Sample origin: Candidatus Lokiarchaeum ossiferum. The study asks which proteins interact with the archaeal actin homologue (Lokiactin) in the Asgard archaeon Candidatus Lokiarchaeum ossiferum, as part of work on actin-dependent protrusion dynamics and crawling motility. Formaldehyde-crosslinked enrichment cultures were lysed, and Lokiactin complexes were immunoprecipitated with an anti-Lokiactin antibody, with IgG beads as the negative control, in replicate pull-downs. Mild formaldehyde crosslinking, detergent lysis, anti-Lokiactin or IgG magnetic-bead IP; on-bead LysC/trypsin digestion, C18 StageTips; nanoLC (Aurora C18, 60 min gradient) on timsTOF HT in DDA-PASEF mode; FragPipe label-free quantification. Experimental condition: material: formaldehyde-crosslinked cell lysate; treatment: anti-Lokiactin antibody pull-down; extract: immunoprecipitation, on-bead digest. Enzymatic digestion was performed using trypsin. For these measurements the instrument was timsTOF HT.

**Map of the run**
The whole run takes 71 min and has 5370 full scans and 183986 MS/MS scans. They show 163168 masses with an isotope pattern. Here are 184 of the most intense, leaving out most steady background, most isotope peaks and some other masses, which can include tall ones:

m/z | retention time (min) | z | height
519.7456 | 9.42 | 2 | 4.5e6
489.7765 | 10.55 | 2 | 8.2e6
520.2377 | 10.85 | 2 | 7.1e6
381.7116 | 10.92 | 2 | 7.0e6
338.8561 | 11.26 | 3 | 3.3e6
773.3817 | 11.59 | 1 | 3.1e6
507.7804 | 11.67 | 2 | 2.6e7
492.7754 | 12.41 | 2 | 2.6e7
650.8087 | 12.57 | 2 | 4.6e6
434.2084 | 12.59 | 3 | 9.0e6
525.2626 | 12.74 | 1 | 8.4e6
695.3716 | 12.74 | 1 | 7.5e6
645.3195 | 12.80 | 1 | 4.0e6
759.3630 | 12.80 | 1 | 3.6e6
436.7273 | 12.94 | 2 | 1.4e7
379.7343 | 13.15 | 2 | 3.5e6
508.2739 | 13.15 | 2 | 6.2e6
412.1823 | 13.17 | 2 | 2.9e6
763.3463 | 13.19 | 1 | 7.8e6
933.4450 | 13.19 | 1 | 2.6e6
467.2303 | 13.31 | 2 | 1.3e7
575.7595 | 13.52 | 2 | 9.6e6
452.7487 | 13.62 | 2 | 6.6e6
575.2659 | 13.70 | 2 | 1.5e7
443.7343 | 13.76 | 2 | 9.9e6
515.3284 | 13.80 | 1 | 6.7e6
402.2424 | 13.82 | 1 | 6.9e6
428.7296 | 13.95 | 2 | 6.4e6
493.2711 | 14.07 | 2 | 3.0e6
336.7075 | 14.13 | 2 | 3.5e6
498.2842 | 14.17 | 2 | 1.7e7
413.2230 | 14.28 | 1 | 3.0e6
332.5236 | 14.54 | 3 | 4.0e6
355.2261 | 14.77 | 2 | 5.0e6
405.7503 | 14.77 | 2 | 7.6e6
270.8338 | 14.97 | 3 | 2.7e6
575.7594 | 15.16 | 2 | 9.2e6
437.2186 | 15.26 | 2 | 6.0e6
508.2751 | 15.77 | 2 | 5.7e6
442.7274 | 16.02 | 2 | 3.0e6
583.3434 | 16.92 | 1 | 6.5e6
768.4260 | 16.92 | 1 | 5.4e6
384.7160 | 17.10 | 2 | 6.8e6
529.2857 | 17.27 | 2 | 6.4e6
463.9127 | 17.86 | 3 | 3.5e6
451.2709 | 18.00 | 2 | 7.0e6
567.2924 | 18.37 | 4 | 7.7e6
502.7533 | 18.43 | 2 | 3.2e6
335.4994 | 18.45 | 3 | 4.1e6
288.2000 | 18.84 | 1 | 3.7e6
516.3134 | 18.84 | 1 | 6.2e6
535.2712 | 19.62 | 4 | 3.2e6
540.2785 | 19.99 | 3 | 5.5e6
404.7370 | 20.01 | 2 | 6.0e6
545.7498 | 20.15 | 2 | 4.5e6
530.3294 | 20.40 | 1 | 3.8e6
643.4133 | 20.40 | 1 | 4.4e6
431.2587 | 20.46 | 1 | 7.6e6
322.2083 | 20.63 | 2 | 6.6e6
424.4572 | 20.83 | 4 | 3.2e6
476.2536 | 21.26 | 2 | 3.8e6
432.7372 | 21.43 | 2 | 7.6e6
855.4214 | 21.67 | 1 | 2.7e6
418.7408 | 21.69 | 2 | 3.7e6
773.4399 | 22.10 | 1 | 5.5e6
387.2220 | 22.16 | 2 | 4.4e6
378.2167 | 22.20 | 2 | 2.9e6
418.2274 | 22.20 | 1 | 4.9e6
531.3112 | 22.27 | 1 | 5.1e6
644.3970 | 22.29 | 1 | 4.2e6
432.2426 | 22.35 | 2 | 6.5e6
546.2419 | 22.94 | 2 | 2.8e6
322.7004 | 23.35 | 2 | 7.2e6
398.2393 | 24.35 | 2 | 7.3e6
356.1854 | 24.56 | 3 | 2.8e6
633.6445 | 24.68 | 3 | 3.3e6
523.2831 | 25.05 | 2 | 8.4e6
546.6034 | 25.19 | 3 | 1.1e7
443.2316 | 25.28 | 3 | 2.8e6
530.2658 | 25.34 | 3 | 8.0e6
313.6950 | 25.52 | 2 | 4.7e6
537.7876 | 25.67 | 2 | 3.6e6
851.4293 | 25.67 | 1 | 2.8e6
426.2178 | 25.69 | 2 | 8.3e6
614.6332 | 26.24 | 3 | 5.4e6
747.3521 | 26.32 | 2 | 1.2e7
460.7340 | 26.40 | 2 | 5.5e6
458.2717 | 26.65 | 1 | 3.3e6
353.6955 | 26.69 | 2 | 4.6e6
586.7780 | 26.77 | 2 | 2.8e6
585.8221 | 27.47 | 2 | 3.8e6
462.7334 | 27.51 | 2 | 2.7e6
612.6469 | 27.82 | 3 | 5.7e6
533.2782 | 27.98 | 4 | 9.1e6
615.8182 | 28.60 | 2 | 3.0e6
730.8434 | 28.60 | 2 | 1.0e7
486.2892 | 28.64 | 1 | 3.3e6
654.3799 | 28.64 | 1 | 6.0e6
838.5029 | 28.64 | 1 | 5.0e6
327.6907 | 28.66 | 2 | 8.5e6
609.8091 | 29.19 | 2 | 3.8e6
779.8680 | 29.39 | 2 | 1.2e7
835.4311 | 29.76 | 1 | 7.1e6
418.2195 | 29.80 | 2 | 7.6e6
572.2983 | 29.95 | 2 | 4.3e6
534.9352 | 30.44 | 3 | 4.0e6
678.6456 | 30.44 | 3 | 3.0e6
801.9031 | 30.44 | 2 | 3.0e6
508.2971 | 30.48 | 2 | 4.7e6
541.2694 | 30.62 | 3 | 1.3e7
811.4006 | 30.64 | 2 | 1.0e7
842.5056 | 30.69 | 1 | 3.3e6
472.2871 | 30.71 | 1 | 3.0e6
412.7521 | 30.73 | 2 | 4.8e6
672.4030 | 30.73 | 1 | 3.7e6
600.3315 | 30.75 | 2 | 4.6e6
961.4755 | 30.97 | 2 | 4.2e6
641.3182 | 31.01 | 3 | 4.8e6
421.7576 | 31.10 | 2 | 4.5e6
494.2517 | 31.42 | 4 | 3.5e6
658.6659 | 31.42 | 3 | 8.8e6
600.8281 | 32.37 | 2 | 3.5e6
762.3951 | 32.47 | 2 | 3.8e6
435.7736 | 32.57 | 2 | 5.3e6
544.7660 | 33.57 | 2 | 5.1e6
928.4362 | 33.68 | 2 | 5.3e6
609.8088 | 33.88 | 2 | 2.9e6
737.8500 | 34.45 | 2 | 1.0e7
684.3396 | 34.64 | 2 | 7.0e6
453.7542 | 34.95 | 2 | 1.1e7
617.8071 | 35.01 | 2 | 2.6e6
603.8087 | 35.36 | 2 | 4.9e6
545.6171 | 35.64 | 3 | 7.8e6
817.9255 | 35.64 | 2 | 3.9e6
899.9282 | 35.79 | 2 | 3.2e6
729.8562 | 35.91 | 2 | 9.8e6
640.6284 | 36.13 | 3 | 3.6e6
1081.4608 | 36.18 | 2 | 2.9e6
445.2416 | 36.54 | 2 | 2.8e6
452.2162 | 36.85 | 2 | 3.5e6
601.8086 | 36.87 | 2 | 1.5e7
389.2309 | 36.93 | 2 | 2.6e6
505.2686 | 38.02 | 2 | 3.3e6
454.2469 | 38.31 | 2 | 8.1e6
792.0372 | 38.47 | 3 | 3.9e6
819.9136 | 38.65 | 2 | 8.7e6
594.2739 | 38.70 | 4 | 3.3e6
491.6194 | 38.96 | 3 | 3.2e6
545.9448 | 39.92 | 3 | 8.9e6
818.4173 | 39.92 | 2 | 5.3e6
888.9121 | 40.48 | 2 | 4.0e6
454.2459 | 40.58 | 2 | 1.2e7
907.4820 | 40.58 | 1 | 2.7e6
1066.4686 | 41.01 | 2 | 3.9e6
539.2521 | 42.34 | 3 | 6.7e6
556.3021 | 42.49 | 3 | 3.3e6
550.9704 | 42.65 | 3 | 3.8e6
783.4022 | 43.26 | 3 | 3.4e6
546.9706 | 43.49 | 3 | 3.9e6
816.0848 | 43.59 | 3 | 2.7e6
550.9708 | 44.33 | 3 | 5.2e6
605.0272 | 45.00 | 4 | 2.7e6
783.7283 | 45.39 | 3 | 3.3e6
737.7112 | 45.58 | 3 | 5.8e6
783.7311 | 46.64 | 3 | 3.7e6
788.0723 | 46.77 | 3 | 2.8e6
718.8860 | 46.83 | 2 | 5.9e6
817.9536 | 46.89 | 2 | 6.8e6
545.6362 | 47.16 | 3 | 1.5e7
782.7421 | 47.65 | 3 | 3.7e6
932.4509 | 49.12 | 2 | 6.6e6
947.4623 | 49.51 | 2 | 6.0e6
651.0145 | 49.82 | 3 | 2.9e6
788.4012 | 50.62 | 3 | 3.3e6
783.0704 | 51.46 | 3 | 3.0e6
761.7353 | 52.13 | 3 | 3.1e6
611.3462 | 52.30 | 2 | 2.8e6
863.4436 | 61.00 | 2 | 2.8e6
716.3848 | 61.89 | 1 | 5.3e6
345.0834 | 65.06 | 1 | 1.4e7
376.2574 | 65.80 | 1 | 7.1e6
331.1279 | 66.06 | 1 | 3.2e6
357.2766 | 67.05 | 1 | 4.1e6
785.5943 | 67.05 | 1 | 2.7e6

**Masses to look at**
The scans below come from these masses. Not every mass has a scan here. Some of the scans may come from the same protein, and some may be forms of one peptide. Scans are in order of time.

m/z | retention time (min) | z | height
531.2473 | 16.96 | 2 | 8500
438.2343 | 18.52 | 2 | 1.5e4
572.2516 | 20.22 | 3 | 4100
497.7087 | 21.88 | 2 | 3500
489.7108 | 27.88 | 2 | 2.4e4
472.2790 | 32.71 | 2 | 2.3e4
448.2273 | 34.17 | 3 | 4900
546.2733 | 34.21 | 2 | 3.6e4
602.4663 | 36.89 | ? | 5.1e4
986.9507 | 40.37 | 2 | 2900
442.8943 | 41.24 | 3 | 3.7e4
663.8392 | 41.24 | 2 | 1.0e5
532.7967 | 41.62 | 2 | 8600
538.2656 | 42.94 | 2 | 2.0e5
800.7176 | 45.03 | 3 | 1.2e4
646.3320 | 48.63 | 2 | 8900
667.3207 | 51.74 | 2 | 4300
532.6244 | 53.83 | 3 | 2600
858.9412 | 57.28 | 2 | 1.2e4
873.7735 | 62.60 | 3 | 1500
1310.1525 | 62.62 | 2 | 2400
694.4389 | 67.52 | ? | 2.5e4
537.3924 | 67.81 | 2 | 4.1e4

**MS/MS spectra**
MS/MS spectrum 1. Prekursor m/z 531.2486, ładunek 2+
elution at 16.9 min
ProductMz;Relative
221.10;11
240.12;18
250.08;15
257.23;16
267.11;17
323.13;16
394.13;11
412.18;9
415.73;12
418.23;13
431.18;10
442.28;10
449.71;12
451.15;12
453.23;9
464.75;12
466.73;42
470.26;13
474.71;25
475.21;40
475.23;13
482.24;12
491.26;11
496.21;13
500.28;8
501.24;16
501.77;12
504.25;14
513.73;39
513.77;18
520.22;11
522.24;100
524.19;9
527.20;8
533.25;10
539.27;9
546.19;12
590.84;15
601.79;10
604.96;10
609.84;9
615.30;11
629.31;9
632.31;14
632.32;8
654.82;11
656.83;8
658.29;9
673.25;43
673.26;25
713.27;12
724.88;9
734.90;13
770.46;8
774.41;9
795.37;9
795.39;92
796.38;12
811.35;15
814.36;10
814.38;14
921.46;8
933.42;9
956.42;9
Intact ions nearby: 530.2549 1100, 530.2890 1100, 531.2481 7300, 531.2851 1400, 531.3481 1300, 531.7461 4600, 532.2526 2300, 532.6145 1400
What it could be:
1. EHYNELEK (prob. 50%)
Interpreted peaks:
  522.24 precursor-H2O++
  795.39 y6
  466.73 y7++
  673.26 b5
  267.11 b2
  615.30 y5-NH3
  527.20 b4-NH3
  632.32 y5

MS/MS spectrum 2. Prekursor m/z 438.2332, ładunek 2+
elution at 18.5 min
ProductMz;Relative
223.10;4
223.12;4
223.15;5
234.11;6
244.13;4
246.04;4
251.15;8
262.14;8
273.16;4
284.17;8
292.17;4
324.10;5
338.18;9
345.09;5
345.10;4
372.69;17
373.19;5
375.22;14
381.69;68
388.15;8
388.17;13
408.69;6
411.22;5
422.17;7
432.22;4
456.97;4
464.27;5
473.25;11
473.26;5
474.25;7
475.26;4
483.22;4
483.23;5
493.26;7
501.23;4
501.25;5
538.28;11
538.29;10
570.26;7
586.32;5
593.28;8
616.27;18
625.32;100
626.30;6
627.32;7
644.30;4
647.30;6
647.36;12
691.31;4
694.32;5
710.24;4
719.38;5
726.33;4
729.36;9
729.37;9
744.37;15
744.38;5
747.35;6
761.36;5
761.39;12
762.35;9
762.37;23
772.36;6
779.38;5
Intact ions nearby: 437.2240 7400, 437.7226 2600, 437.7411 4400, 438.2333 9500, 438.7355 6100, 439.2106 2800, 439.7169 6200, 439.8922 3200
What it could be:
1. IHSYIDK (prob. 99%)
Interpreted peaks:
  625.32 y5
  381.69 y6++
  762.37 y6
  372.69 y6-H2O++
  744.37 y6-H2O
  375.22 y3
  538.29 y4
  729.36 b6
  338.18 b3
  251.15 b2
  262.14 y2
  501.25 b4
  483.23 b4-H2O
  223.15 a2
  244.13 y2-H2O

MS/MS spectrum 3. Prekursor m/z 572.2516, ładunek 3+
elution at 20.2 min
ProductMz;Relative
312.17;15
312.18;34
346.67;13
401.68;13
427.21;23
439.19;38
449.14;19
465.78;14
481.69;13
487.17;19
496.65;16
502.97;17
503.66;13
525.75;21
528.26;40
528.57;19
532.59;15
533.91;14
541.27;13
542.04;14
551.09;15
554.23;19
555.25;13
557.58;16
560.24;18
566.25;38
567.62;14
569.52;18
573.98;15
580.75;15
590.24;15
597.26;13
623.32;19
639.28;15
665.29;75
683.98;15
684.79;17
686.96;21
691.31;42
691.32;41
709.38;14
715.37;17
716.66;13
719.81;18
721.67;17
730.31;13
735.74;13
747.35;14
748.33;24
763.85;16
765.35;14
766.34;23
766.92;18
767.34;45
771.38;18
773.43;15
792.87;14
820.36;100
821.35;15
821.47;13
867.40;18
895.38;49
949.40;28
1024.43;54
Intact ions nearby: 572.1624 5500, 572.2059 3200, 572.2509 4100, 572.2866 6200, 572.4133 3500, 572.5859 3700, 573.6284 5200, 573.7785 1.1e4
What it could be:
1. DRTYETEEYTDHR (prob. 99%)
Interpreted peaks:
  820.36 y6
  665.29 b5
  1024.43 b8
  895.38 b7
  691.32 y5
  528.26 y4
  439.19 b7-H2O++
  566.25 precursor-H2O+++
  312.18 y2
  949.40 y7
  748.33 b6-H2O
  427.21 y3
  766.34 b6
  590.24 y9++
  401.68 y6-H2O++

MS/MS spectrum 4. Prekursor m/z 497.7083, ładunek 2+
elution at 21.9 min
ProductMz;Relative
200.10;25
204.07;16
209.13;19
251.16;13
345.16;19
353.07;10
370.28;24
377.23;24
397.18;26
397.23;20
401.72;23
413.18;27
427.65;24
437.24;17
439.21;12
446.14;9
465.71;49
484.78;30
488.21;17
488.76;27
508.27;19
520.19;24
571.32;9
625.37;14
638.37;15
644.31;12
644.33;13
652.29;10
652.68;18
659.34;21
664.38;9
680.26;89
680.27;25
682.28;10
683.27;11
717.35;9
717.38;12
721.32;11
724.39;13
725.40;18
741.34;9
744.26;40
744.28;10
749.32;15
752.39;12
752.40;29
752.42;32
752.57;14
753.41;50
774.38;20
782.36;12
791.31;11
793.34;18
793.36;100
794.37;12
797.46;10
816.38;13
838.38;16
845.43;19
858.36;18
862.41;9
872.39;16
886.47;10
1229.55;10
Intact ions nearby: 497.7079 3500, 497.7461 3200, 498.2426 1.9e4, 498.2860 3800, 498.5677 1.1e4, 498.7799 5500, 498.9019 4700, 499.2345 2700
What it could be:
1. HLC[Carbamidomethyl]MM[Oxidation]MR (prob. 25%)
2. HLC[Carbamidomethyl]MMM[Oxidation]R (prob. 20%)
3. HLC[Carbamidomethyl]M[Oxidation]MMR (prob. 15%)
Interpreted peaks for the first candidate:
  793.36 y6-CH4SO
  680.26 y5-CH4SO
  465.71 precursor-CH4SO++
  744.26 y5

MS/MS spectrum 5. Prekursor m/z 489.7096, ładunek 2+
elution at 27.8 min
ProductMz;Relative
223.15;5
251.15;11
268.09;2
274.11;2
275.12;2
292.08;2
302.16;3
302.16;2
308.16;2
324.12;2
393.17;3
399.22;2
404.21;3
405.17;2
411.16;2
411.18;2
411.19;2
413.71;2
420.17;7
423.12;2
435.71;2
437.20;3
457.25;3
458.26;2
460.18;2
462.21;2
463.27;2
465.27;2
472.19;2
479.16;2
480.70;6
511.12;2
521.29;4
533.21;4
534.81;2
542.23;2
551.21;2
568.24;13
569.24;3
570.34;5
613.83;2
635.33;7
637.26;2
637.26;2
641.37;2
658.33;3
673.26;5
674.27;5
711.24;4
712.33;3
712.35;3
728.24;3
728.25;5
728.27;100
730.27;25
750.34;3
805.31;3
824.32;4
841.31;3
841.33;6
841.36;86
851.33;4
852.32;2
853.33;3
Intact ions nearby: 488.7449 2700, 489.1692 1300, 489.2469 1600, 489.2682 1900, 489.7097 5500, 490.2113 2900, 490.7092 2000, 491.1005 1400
What it could be:
1. HLC[Carbamidomethyl]MMMR (prob. 99%)
Interpreted peaks:
  728.27 y5
  841.36 y6
  568.24 y4
  251.15 b2
  420.17 y3-NH3
  480.70 precursor-H2O++
  223.15 a2
  673.26 b5
  711.24 y5-NH3
  824.32 y6-NH3
  437.20 y3
  393.17 b3-H2O
  551.21 y4-NH3
  411.18 b3
  542.23 b4

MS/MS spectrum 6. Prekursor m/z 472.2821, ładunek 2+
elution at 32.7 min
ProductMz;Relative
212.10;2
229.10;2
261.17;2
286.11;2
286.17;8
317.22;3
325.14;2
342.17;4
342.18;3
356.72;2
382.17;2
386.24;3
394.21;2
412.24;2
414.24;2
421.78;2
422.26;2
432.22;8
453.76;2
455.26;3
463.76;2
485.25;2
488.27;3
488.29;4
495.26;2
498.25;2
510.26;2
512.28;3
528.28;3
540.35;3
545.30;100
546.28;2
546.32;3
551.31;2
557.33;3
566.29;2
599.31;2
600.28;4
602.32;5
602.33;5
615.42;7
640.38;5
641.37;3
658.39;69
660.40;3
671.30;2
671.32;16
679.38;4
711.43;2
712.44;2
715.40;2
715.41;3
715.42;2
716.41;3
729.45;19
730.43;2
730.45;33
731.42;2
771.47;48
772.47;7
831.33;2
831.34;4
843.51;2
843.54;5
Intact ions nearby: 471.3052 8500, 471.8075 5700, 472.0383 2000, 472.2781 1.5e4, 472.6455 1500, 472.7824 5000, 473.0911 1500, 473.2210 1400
What it could be:
1. TALIGGNLGK (prob. 99%)
Interpreted peaks:
  545.30 y6
  658.39 y7
  771.47 y8
  488.29 y5
  528.28 y6-NH3
  641.37 y7-NH3
  317.22 y3
  386.24 y8++
  229.10 int(GGN)
  414.24 y4-NH3

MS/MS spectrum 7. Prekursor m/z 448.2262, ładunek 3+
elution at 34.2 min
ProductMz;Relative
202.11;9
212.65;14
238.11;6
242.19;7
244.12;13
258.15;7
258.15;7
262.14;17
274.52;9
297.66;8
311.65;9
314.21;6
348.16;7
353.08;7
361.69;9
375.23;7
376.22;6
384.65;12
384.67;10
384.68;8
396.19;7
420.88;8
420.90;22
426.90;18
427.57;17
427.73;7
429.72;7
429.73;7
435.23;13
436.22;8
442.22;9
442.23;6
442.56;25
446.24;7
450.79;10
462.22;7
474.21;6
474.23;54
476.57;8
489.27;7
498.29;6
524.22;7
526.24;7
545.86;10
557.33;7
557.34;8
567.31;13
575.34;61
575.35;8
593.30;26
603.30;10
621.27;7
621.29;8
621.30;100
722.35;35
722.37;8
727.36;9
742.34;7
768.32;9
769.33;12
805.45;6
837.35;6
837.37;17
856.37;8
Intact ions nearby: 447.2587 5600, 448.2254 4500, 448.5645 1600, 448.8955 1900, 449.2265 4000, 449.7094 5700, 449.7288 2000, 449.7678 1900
What it could be:
1. TRSEFM[Oxidation]SLIKD (prob. 90%)
Interpreted peaks:
  621.30 b5
  575.34 y5
  474.23 b4
  593.30 a5
  426.90 precursor-CH4SO+++
  262.14 y2
  435.23 y7++
  603.30 b5-H2O
  384.67 b6++
  442.22 precursor-H2O+++
  768.32 b6
  361.69 y6++
  722.37 y6
  557.33 y5-H2O
  446.24 a4
  805.45 y7-CH4SO
  837.35 b7-H2O

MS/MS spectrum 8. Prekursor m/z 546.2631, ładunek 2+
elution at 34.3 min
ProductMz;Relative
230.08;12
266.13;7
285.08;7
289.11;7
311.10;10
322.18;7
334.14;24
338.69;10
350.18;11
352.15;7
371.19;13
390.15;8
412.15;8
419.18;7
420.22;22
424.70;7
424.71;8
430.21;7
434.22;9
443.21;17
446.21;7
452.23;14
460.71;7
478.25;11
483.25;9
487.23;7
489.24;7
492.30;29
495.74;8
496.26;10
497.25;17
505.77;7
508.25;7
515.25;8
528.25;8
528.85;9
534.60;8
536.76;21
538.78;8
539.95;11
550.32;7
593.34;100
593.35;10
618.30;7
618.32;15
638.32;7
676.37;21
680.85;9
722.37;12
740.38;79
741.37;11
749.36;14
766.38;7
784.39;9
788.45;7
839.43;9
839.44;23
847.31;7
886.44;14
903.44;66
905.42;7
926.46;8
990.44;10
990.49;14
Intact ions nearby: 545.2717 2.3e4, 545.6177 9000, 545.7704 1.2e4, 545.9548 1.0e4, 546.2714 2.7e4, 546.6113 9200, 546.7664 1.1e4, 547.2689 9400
What it could be:
1. TSYM[Oxidation]TGIFR (prob. 99%)
Interpreted peaks:
  593.34 y5
  740.38 y6
  903.44 y7
  492.30 y4
  334.14 b3-H2O
  839.44 y7-CH4SO
  420.22 y7-CH4SO++
  443.21 y7-H2O++
  990.49 y8
  452.23 y7++
  722.37 y6-H2O
  495.74 y8++
  352.15 b3
  322.18 y2
  487.23 y8-NH3++

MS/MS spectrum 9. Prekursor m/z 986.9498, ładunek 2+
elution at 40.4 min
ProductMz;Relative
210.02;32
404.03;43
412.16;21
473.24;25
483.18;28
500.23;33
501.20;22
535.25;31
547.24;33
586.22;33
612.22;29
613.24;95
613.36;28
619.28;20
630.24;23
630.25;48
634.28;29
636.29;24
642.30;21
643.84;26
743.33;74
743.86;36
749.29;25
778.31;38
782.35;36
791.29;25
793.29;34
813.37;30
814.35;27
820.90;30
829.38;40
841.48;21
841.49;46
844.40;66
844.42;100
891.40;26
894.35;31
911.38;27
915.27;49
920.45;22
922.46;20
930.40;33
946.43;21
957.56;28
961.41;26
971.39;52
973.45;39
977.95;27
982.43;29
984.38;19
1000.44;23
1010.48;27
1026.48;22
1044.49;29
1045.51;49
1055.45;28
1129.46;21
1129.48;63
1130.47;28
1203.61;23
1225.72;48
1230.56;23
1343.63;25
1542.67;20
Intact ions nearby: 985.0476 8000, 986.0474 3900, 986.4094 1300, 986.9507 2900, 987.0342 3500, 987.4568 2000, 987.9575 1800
What it could be:
1. EWNAELGEAEPISDEQR (prob. 99%)
Interpreted peaks:
  844.42 y7
  743.33 b6
  1129.48 b10
  630.25 b5
  829.38 y15++
  973.45 y8
  782.35 b7-H2O
  547.24 y4
  634.28 y5
  1044.49 y9
  982.43 b9-H2O
  977.95 precursor-H2O++
  911.38 b8-H2O
  1343.63 y12
  1230.56 y11
  1000.44 b9
  1026.48 y9-H2O
  501.20 b4
  412.16 b3-H2O

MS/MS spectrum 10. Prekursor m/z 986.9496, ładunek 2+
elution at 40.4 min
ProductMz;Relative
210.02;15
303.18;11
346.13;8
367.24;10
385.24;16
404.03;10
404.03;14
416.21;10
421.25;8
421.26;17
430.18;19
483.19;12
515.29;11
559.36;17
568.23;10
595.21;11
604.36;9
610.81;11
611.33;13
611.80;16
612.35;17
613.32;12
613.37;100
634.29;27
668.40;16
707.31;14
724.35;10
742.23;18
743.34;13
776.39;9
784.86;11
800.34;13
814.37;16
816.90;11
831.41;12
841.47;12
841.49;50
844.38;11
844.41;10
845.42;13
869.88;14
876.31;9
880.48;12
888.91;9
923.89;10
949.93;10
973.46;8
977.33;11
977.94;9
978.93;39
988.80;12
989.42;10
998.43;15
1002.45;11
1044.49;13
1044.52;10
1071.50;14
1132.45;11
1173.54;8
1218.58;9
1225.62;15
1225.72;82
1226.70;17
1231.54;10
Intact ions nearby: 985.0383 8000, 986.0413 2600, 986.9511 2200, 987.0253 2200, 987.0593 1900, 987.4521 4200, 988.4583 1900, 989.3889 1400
The same precursor as scan 9 and at about the same time. The peaks in common include that scan's b6, y5, y7, y8 and y9.
What it could be:
1. EWNAELGEAEPISDEQR (prob. 90%)
Interpreted peaks:
  634.29 y5
  430.18 b3
  743.34 b6
  800.34 b7
  1044.49 y9
  483.19 b4-H2O
  303.18 y2
  844.41 y7
  977.94 precursor-H2O++
  973.46 y8
  1173.54 y10

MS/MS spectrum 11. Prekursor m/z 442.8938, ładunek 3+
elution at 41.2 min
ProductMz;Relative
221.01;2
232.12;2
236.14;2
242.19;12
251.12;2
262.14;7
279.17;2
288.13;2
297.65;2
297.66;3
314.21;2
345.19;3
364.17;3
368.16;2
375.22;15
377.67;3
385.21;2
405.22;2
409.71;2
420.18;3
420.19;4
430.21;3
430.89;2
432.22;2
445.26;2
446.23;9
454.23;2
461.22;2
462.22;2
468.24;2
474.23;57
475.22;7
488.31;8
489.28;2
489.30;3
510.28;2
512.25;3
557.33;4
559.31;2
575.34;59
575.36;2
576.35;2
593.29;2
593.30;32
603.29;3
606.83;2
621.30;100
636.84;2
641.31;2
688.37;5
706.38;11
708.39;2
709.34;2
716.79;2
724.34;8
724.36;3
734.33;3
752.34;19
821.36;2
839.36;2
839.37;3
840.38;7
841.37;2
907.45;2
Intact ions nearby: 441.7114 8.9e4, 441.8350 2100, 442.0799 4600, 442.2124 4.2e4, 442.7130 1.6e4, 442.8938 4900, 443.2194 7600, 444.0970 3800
Compared with scan 7, this peptide measures about 16.00 Da lighter. Recurring here: scan 7's b4, b5, y2 and y5. Shifted by that mass: scan 7's b6 to 752.34, y6 to 706.38.
What it could be:
1. TRSEFMSLIKD (prob. 99%)
Interpreted peaks:
  621.30 b5
  575.34 y5
  474.23 b4
  593.30 a5
  752.34 b6
  375.22 y3
  242.19 int(IK)
  706.38 y6
  446.23 a4
  488.31 y4
  724.34 a6
  262.14 y2
  688.37 y6-H2O
  420.19 b7++
  557.33 y5-H2O
  345.19 b3
  734.33 b6-H2O
  603.29 b5-H2O
  839.37 b7
  821.36 b7-H2O
  279.17 y5-H2O++
  236.14 y4-NH3++
  368.16 b6-NH3++

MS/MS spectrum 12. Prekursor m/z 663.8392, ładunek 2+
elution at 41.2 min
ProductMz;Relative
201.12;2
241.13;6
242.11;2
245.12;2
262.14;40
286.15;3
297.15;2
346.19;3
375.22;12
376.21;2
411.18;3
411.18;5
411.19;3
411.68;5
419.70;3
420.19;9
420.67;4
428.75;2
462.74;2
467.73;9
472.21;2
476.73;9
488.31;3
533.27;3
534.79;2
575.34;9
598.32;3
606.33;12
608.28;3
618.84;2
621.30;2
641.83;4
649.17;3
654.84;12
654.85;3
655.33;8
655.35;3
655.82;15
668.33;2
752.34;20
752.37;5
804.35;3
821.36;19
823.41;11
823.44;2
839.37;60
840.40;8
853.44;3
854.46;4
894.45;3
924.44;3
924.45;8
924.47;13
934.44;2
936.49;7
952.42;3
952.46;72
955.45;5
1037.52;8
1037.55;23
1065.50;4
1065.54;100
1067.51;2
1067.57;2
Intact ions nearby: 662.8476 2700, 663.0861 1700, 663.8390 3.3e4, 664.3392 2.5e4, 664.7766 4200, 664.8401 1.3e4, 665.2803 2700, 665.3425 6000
The same neutral mass as scan 11, in a different charge state and at about the same time. Recurring here: scan 11's b5, b6, b7, b7++, y2, y3, y4 and y5.
What it could be:
1. TRSEFMSLIKD (prob. 99%)
Interpreted peaks:
  1065.54 b9
  952.46 b8
  839.37 b7
  262.14 y2
  1037.55 a9
  752.34 b6
  821.36 b7-H2O
  654.84 precursor-H2O++
  375.22 y3
  575.34 y5
  420.19 b7++
  476.73 b8++
  467.73 b8-H2O++
  655.33 precursor-NH3++
  241.13 b2-NH3
  411.18 b7-H2O++
  853.44 y7
  488.31 y4
  533.27 b9++
  201.12 int(SL)
  621.30 b5
  934.44 b8-H2O

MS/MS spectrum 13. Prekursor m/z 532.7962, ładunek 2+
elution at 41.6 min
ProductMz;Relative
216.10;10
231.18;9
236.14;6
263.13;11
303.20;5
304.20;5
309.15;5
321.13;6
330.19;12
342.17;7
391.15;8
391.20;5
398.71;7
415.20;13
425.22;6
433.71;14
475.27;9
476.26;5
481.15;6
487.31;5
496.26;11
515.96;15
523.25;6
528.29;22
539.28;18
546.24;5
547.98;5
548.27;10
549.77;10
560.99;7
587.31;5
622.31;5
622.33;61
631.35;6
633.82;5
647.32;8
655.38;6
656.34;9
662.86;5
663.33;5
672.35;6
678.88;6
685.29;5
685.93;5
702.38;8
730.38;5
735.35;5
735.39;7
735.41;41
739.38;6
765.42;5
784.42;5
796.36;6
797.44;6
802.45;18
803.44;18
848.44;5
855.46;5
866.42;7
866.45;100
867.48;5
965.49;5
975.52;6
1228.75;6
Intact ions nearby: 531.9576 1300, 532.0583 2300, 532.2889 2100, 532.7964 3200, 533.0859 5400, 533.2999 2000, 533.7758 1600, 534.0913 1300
What it could be:
1. VVMITSMVGK (prob. 99%)
Interpreted peaks:
  866.45 y8
  622.33 y6
  735.41 y7
  330.19 b3
  631.35 b6
  848.44 y8-H2O
  303.20 y3

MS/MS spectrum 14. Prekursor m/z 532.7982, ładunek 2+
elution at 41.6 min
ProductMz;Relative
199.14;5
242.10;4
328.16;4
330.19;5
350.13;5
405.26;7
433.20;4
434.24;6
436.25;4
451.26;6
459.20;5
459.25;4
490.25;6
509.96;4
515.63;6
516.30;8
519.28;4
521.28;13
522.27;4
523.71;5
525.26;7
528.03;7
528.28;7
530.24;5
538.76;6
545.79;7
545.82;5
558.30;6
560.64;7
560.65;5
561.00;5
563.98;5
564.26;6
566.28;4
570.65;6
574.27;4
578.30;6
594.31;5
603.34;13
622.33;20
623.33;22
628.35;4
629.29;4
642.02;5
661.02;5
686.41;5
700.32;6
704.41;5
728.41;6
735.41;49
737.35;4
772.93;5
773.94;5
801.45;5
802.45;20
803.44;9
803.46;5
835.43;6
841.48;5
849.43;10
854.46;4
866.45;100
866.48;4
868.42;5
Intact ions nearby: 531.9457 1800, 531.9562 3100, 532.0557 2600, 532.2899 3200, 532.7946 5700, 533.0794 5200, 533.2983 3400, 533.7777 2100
The same precursor as scan 13 and at about the same time. The peaks in common include scan 13's b3, y6, y7 and y8.
What it could be:
1. VVMITSMVGK (prob. 99%)
Interpreted peaks:
  866.45 y8
  735.41 y7
  622.33 y6
  521.28 y5
  849.43 y8-NH3
  434.24 y4
  330.19 b3
  199.14 b2

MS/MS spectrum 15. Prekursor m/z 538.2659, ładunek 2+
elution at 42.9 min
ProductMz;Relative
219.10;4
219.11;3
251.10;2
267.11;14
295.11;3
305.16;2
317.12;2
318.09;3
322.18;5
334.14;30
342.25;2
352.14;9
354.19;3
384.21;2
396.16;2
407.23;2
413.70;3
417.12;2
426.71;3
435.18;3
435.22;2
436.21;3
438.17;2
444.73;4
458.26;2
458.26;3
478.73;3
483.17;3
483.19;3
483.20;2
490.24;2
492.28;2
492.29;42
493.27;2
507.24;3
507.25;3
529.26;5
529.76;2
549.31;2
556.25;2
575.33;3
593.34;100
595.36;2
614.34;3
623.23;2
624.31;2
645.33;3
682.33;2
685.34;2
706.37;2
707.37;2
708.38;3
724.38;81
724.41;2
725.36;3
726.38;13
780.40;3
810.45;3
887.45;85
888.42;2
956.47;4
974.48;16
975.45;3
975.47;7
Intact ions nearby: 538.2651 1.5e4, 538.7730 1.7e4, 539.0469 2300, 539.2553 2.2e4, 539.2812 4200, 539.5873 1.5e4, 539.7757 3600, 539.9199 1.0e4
Compared with scan 8, this peptide measures about 15.99 Da lighter. The peaks in common include scan 8's y4 and y5. Shifted by that mass: that scan's y6 to 724.38, y7 to 887.45, y8 to 974.48.
What it could be:
1. TSYMTGIFR (prob. 99%)
Interpreted peaks:
  593.34 y5
  887.45 y7
  724.38 y6
  492.29 y4
  334.14 b3-H2O
  974.48 y8
  529.26 precursor-H2O++
  956.47 y8-H2O
  478.73 y8-H2O++
  575.33 y5-H2O
  483.19 b4
  295.11 int(YM)
  435.22 y7-H2O++
  396.16 int(YMT)
  529.76 precursor-NH3++
  706.37 y6-H2O

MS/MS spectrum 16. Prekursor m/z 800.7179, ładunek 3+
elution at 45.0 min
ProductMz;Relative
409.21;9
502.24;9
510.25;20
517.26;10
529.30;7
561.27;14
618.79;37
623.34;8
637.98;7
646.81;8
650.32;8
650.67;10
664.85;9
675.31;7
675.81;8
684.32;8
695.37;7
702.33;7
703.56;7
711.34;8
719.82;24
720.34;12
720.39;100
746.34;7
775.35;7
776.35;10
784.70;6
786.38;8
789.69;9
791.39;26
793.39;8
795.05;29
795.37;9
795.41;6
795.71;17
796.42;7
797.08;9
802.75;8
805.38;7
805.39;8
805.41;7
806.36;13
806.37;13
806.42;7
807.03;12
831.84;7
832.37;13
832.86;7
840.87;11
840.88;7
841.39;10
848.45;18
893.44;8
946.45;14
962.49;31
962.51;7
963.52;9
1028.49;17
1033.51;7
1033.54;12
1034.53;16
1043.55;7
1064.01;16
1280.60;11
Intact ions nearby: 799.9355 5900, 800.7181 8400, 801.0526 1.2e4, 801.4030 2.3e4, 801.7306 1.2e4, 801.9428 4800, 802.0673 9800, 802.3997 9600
What it could be:
1. IRDGFMATQTDMANQPITFDK (prob. 99%)
Interpreted peaks:
  720.39 y6
  618.79 b11++
  962.49 y8
  795.05 precursor-NH3+++
  791.39 b7
  719.82 b13++
  510.25 y4
  848.45 y7
  561.27 b10++
  832.37 b15-NH3++
  1033.54 y9
  720.34 b6
  841.39 b15++ isotope
  517.26 y9++
  409.21 y3
  502.24 b9-NH3++
  623.34 y5
  684.32 b12++
  675.81 b12-H2O++ isotope
  805.38 y14++
  840.88 b15++
  702.33 b6-H2O
  675.31 b12-H2O++
  746.34 y13-NH3++

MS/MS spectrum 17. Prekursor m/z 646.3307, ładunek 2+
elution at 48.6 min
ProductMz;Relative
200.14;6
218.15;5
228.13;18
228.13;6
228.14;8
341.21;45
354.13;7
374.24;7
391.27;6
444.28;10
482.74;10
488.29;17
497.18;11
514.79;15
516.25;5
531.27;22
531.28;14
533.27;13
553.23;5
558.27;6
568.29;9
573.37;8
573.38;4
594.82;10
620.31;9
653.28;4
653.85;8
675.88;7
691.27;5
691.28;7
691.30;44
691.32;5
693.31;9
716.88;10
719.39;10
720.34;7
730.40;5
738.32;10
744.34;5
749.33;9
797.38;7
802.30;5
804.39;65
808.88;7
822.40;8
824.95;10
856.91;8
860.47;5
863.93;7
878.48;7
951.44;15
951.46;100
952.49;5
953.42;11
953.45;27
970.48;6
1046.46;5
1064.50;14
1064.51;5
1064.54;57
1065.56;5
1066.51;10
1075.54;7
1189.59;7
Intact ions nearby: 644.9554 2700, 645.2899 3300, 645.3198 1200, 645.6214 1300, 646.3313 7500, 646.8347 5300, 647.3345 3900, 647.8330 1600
What it could be:
1. NIIFIC[Carbamidomethyl]PVC[Carbamidomethyl]R (prob. 99%)
Interpreted peaks:
  951.46 y7
  804.39 y6
  1064.54 y8
  341.21 b3
  691.30 y5
  531.27 y4
  488.29 b4
  374.24 int(IIF)
  200.14 a2
  228.13 b2

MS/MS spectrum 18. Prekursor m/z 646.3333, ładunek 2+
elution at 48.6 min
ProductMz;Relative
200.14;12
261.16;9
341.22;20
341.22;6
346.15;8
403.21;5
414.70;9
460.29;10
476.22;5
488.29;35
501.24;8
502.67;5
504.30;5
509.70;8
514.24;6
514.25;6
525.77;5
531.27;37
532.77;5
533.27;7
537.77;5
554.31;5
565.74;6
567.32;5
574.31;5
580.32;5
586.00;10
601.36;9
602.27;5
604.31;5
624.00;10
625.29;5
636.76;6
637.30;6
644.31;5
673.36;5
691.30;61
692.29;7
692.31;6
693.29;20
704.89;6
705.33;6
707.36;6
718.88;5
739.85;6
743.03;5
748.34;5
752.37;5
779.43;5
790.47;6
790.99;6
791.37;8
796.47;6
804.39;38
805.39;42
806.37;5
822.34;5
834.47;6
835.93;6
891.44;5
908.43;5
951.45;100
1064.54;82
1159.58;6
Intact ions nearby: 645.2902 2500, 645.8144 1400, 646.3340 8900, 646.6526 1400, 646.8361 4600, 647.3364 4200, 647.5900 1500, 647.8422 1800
Same precursor as scan 17 and at about the same time. Recurring here: that scan's b3, b4, y4, y5, y6, y7 and y8.
What it could be:
1. NIIFIC[Carbamidomethyl]PVC[Carbamidomethyl]R (prob. 99%)
Interpreted peaks:
  951.45 y7
  1064.54 y8
  691.30 y5
  804.39 y6
  531.27 y4
  488.29 b4
  341.22 b3
  200.14 a2
  601.36 b5
  346.15 y5++
  514.25 y4-NH3
  532.77 y8++
  476.22 y7++

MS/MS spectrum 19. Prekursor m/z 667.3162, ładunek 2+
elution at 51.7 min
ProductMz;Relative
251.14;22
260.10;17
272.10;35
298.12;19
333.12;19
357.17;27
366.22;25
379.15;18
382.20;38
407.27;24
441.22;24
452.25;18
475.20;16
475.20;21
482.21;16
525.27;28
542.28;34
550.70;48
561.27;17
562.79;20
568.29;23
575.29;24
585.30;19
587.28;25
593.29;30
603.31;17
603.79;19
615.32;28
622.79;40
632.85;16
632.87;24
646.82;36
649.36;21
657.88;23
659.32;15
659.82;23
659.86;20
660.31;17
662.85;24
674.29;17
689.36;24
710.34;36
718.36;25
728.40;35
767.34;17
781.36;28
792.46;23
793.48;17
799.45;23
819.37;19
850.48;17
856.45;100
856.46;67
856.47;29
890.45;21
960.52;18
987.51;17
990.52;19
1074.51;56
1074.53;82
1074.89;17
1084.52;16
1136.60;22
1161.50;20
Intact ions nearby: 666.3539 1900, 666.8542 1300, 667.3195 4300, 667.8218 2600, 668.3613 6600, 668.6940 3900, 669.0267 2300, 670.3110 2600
What it could be:
1. AGMSMGAIYSAFK (prob. 99%)
Interpreted peaks:
  856.45 y8
  1074.53 y10
  622.79 y12-H2O++
  728.40 y6
  615.32 y5
  799.45 y7
  452.25 y4
  987.51 y9

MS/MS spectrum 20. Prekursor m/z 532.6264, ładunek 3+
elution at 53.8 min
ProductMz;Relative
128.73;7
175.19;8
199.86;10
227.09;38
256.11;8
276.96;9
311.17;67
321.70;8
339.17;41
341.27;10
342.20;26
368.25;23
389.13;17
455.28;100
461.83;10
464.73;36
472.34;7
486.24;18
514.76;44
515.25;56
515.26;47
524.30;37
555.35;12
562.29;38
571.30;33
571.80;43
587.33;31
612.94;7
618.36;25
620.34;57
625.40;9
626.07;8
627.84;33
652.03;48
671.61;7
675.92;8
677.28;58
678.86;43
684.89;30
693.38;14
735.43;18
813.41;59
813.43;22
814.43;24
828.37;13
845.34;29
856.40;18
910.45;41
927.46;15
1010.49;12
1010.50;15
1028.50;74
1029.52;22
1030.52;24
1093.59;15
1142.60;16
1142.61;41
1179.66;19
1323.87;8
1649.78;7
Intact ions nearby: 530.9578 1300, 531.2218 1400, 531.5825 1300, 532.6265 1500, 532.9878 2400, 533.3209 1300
What it could be:
1. LDILITNFDKFEK (prob. 99%)
Interpreted peaks:
  455.28 b4
  1028.50 y8
  813.41 y6
  515.26 y8++ isotope
  514.76 y8++
  571.80 y9++ isotope
  562.29 y9-H2O++
  571.30 y9++
  627.84 y10++
  587.33 b10++
  342.20 b3
  1010.50 y8-H2O
  927.46 y7

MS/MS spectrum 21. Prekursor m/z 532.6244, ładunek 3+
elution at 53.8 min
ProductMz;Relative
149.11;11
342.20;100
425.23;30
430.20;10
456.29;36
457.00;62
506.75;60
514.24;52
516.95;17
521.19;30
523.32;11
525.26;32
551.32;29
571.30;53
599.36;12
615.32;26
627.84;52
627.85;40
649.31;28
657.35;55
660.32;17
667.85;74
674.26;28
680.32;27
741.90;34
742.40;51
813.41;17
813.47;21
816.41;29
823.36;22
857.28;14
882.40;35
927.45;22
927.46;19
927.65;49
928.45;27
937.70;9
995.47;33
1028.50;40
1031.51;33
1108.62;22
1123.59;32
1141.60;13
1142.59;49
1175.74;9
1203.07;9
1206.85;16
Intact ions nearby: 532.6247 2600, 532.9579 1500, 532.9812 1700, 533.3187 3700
The same precursor as scan 20 and at about the same time. Shared peaks include that scan's b3, y6, y7, y9++ and y10++.
What it could be:
1. LDILITNFDKFEK (prob. 99%)
Interpreted peaks:
  342.20 b3
  571.30 y9++
  627.84 y10++
  742.40 y12++ isotope
  741.90 y12++
  1123.59 y9-H2O
  551.32 y4
  927.45 y7
  813.41 y6
  1141.60 y9

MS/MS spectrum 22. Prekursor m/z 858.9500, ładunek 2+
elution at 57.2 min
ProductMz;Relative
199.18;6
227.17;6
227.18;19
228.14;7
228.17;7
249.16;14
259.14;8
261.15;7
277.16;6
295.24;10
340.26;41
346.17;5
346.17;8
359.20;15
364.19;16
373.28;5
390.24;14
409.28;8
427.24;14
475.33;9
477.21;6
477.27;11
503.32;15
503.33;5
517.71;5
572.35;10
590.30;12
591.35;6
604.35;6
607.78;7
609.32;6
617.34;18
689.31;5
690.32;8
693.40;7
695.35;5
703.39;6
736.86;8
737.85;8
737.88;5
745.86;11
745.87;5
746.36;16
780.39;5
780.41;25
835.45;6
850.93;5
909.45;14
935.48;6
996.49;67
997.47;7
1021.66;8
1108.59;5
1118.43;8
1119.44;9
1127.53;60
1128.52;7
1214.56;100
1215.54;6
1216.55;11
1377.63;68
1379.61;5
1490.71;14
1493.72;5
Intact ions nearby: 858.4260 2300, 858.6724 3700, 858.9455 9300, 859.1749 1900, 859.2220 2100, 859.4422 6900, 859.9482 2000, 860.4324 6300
What it could be:
1. ILIYSMSEYDELIK (prob. 99%)
Interpreted peaks:
  1214.56 y10
  1377.63 y11
  996.49 y8
  1127.53 y9
  340.26 b3
  780.41 y6
  227.18 b2
  617.34 y5
  364.19 int(IYS)
  746.36 y12++ isotope
  503.32 b4
  909.45 y7
  390.24 int(LIY)
  1490.71 y12
  249.16 int(IY-CO)
  477.27 int(LIYS)
  745.86 y12++
  572.35 b5-H2O
  475.33 a4
  736.86 y12-H2O++
  607.78 y10++
  277.16 int(IY)
  199.18 a2
  703.39 b6-H2O
  1215.54 b10
  689.31 y11++
  373.28 y3

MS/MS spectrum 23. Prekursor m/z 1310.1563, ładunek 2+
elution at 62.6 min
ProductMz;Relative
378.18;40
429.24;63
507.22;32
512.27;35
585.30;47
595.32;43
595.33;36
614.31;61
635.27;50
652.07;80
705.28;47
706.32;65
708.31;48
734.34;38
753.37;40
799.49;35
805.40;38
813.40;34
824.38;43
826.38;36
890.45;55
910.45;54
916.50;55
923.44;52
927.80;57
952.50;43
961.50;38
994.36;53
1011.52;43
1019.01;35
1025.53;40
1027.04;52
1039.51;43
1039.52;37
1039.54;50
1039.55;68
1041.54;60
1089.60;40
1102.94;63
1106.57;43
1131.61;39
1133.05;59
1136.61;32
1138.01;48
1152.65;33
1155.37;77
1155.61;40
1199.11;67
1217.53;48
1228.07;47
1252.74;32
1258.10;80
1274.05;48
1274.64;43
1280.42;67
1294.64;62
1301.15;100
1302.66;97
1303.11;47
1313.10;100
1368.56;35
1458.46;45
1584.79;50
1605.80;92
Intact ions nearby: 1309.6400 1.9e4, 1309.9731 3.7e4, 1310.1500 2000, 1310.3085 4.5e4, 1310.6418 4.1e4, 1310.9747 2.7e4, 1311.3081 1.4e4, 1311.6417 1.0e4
What it could be:
1. QLLDDGAQVVLVDTDFAIAQEC[Carbamidomethyl]AK (prob. 90%)
Interpreted peaks:
  1301.15 precursor-H2O++
  706.32 y6
  1133.05 y21++
  890.45 y8
  923.44 b9-NH3
  1039.54 b10
  635.27 y5
  824.38 b8-NH3
  378.18 y3
  734.34 y13++
  1152.65 b11
  507.22 y4

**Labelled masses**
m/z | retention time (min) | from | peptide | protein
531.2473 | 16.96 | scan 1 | EHYNELEK (uncertain) | Transcription regulator TrmB N-terminal domain-containing protein (A0ABY6HPN7), if the peptide is right
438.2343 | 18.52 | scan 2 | IHSYIDK | Uncharacterized protein (A0ABY6HME9)
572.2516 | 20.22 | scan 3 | DRTYETEEYTDHR | SDR family oxidoreductase (A0ABY6HUL1)
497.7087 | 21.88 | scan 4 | HLC[Carbamidomethyl]MM[Oxidation]MR (only a guess) | folE, if the peptide is right
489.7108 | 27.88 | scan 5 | HLC[Carbamidomethyl]MMMR | folE
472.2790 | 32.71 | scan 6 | TALIGGNLGK | SDR family oxidoreductase (A0ABY6HUL1)
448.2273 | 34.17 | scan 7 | TRSEFM[Oxidation]SLIKD | folE
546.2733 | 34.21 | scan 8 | TSYM[Oxidation]TGIFR | folE
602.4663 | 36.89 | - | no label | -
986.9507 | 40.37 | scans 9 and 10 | EWNAELGEAEPISDEQR | Transcription regulator TrmB N-terminal domain-containing protein (A0ABY6HPN7)
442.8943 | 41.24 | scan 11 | TRSEFMSLIKD | folE
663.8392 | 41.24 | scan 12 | TRSEFMSLIKD | folE
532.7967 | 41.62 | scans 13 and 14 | VVMITSMVGK | SDR family oxidoreductase (A0ABY6HUL1)
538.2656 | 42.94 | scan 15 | TSYMTGIFR | folE
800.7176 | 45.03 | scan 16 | IRDGFMATQTDMANQPITFDK | SDR family oxidoreductase (A0ABY6HUL1)
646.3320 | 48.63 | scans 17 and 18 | NIIFIC[Carbamidomethyl]PVC[Carbamidomethyl]R | Uncharacterized protein (A0ABY6HME9)
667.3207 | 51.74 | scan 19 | AGMSMGAIYSAFK | SDR family oxidoreductase (A0ABY6HUL1)
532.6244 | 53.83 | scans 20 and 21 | LDILITNFDKFEK | SDR family oxidoreductase (A0ABY6HUL1)
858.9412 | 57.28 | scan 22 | ILIYSMSEYDELIK | Uncharacterized protein (A0ABY6HME9)
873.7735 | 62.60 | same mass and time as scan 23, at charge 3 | QLLDDGAQVVLVDTDFAIAQEC[Carbamidomethyl]AK | SDR family oxidoreductase (A0ABY6HUL1)
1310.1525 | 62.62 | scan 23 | QLLDDGAQVVLVDTDFAIAQEC[Carbamidomethyl]AK | SDR family oxidoreductase (A0ABY6HUL1)
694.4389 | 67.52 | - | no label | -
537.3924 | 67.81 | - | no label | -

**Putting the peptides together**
- Scans 2, 17, 18 and 22: 3 peptides of Uncharacterized protein (NEF87_000763, A0ABY6HME9). These scans cover residues 9-18, 52-58 and 154-167 of its 318 residues.
- Scans 3, 6, 13, 14, 16, 19, 20, 21 and 23: 7 peptides of SDR family oxidoreductase (NEF87_002424, A0ABY6HUL1). These scans cover residues 8-17, 34-57, 73-85, 113-125, 171-193 and 233-253 of its 286 residues.
- Scans 5, 7, 8, 11, 12 and 15: 3 peptides of GTP cyclohydrolase 1 (folE, A0ABY6HWY0). These scans cover residues 140-146, 157-165 and 170-180 of its 180 residues. Scan 4 may belong here too.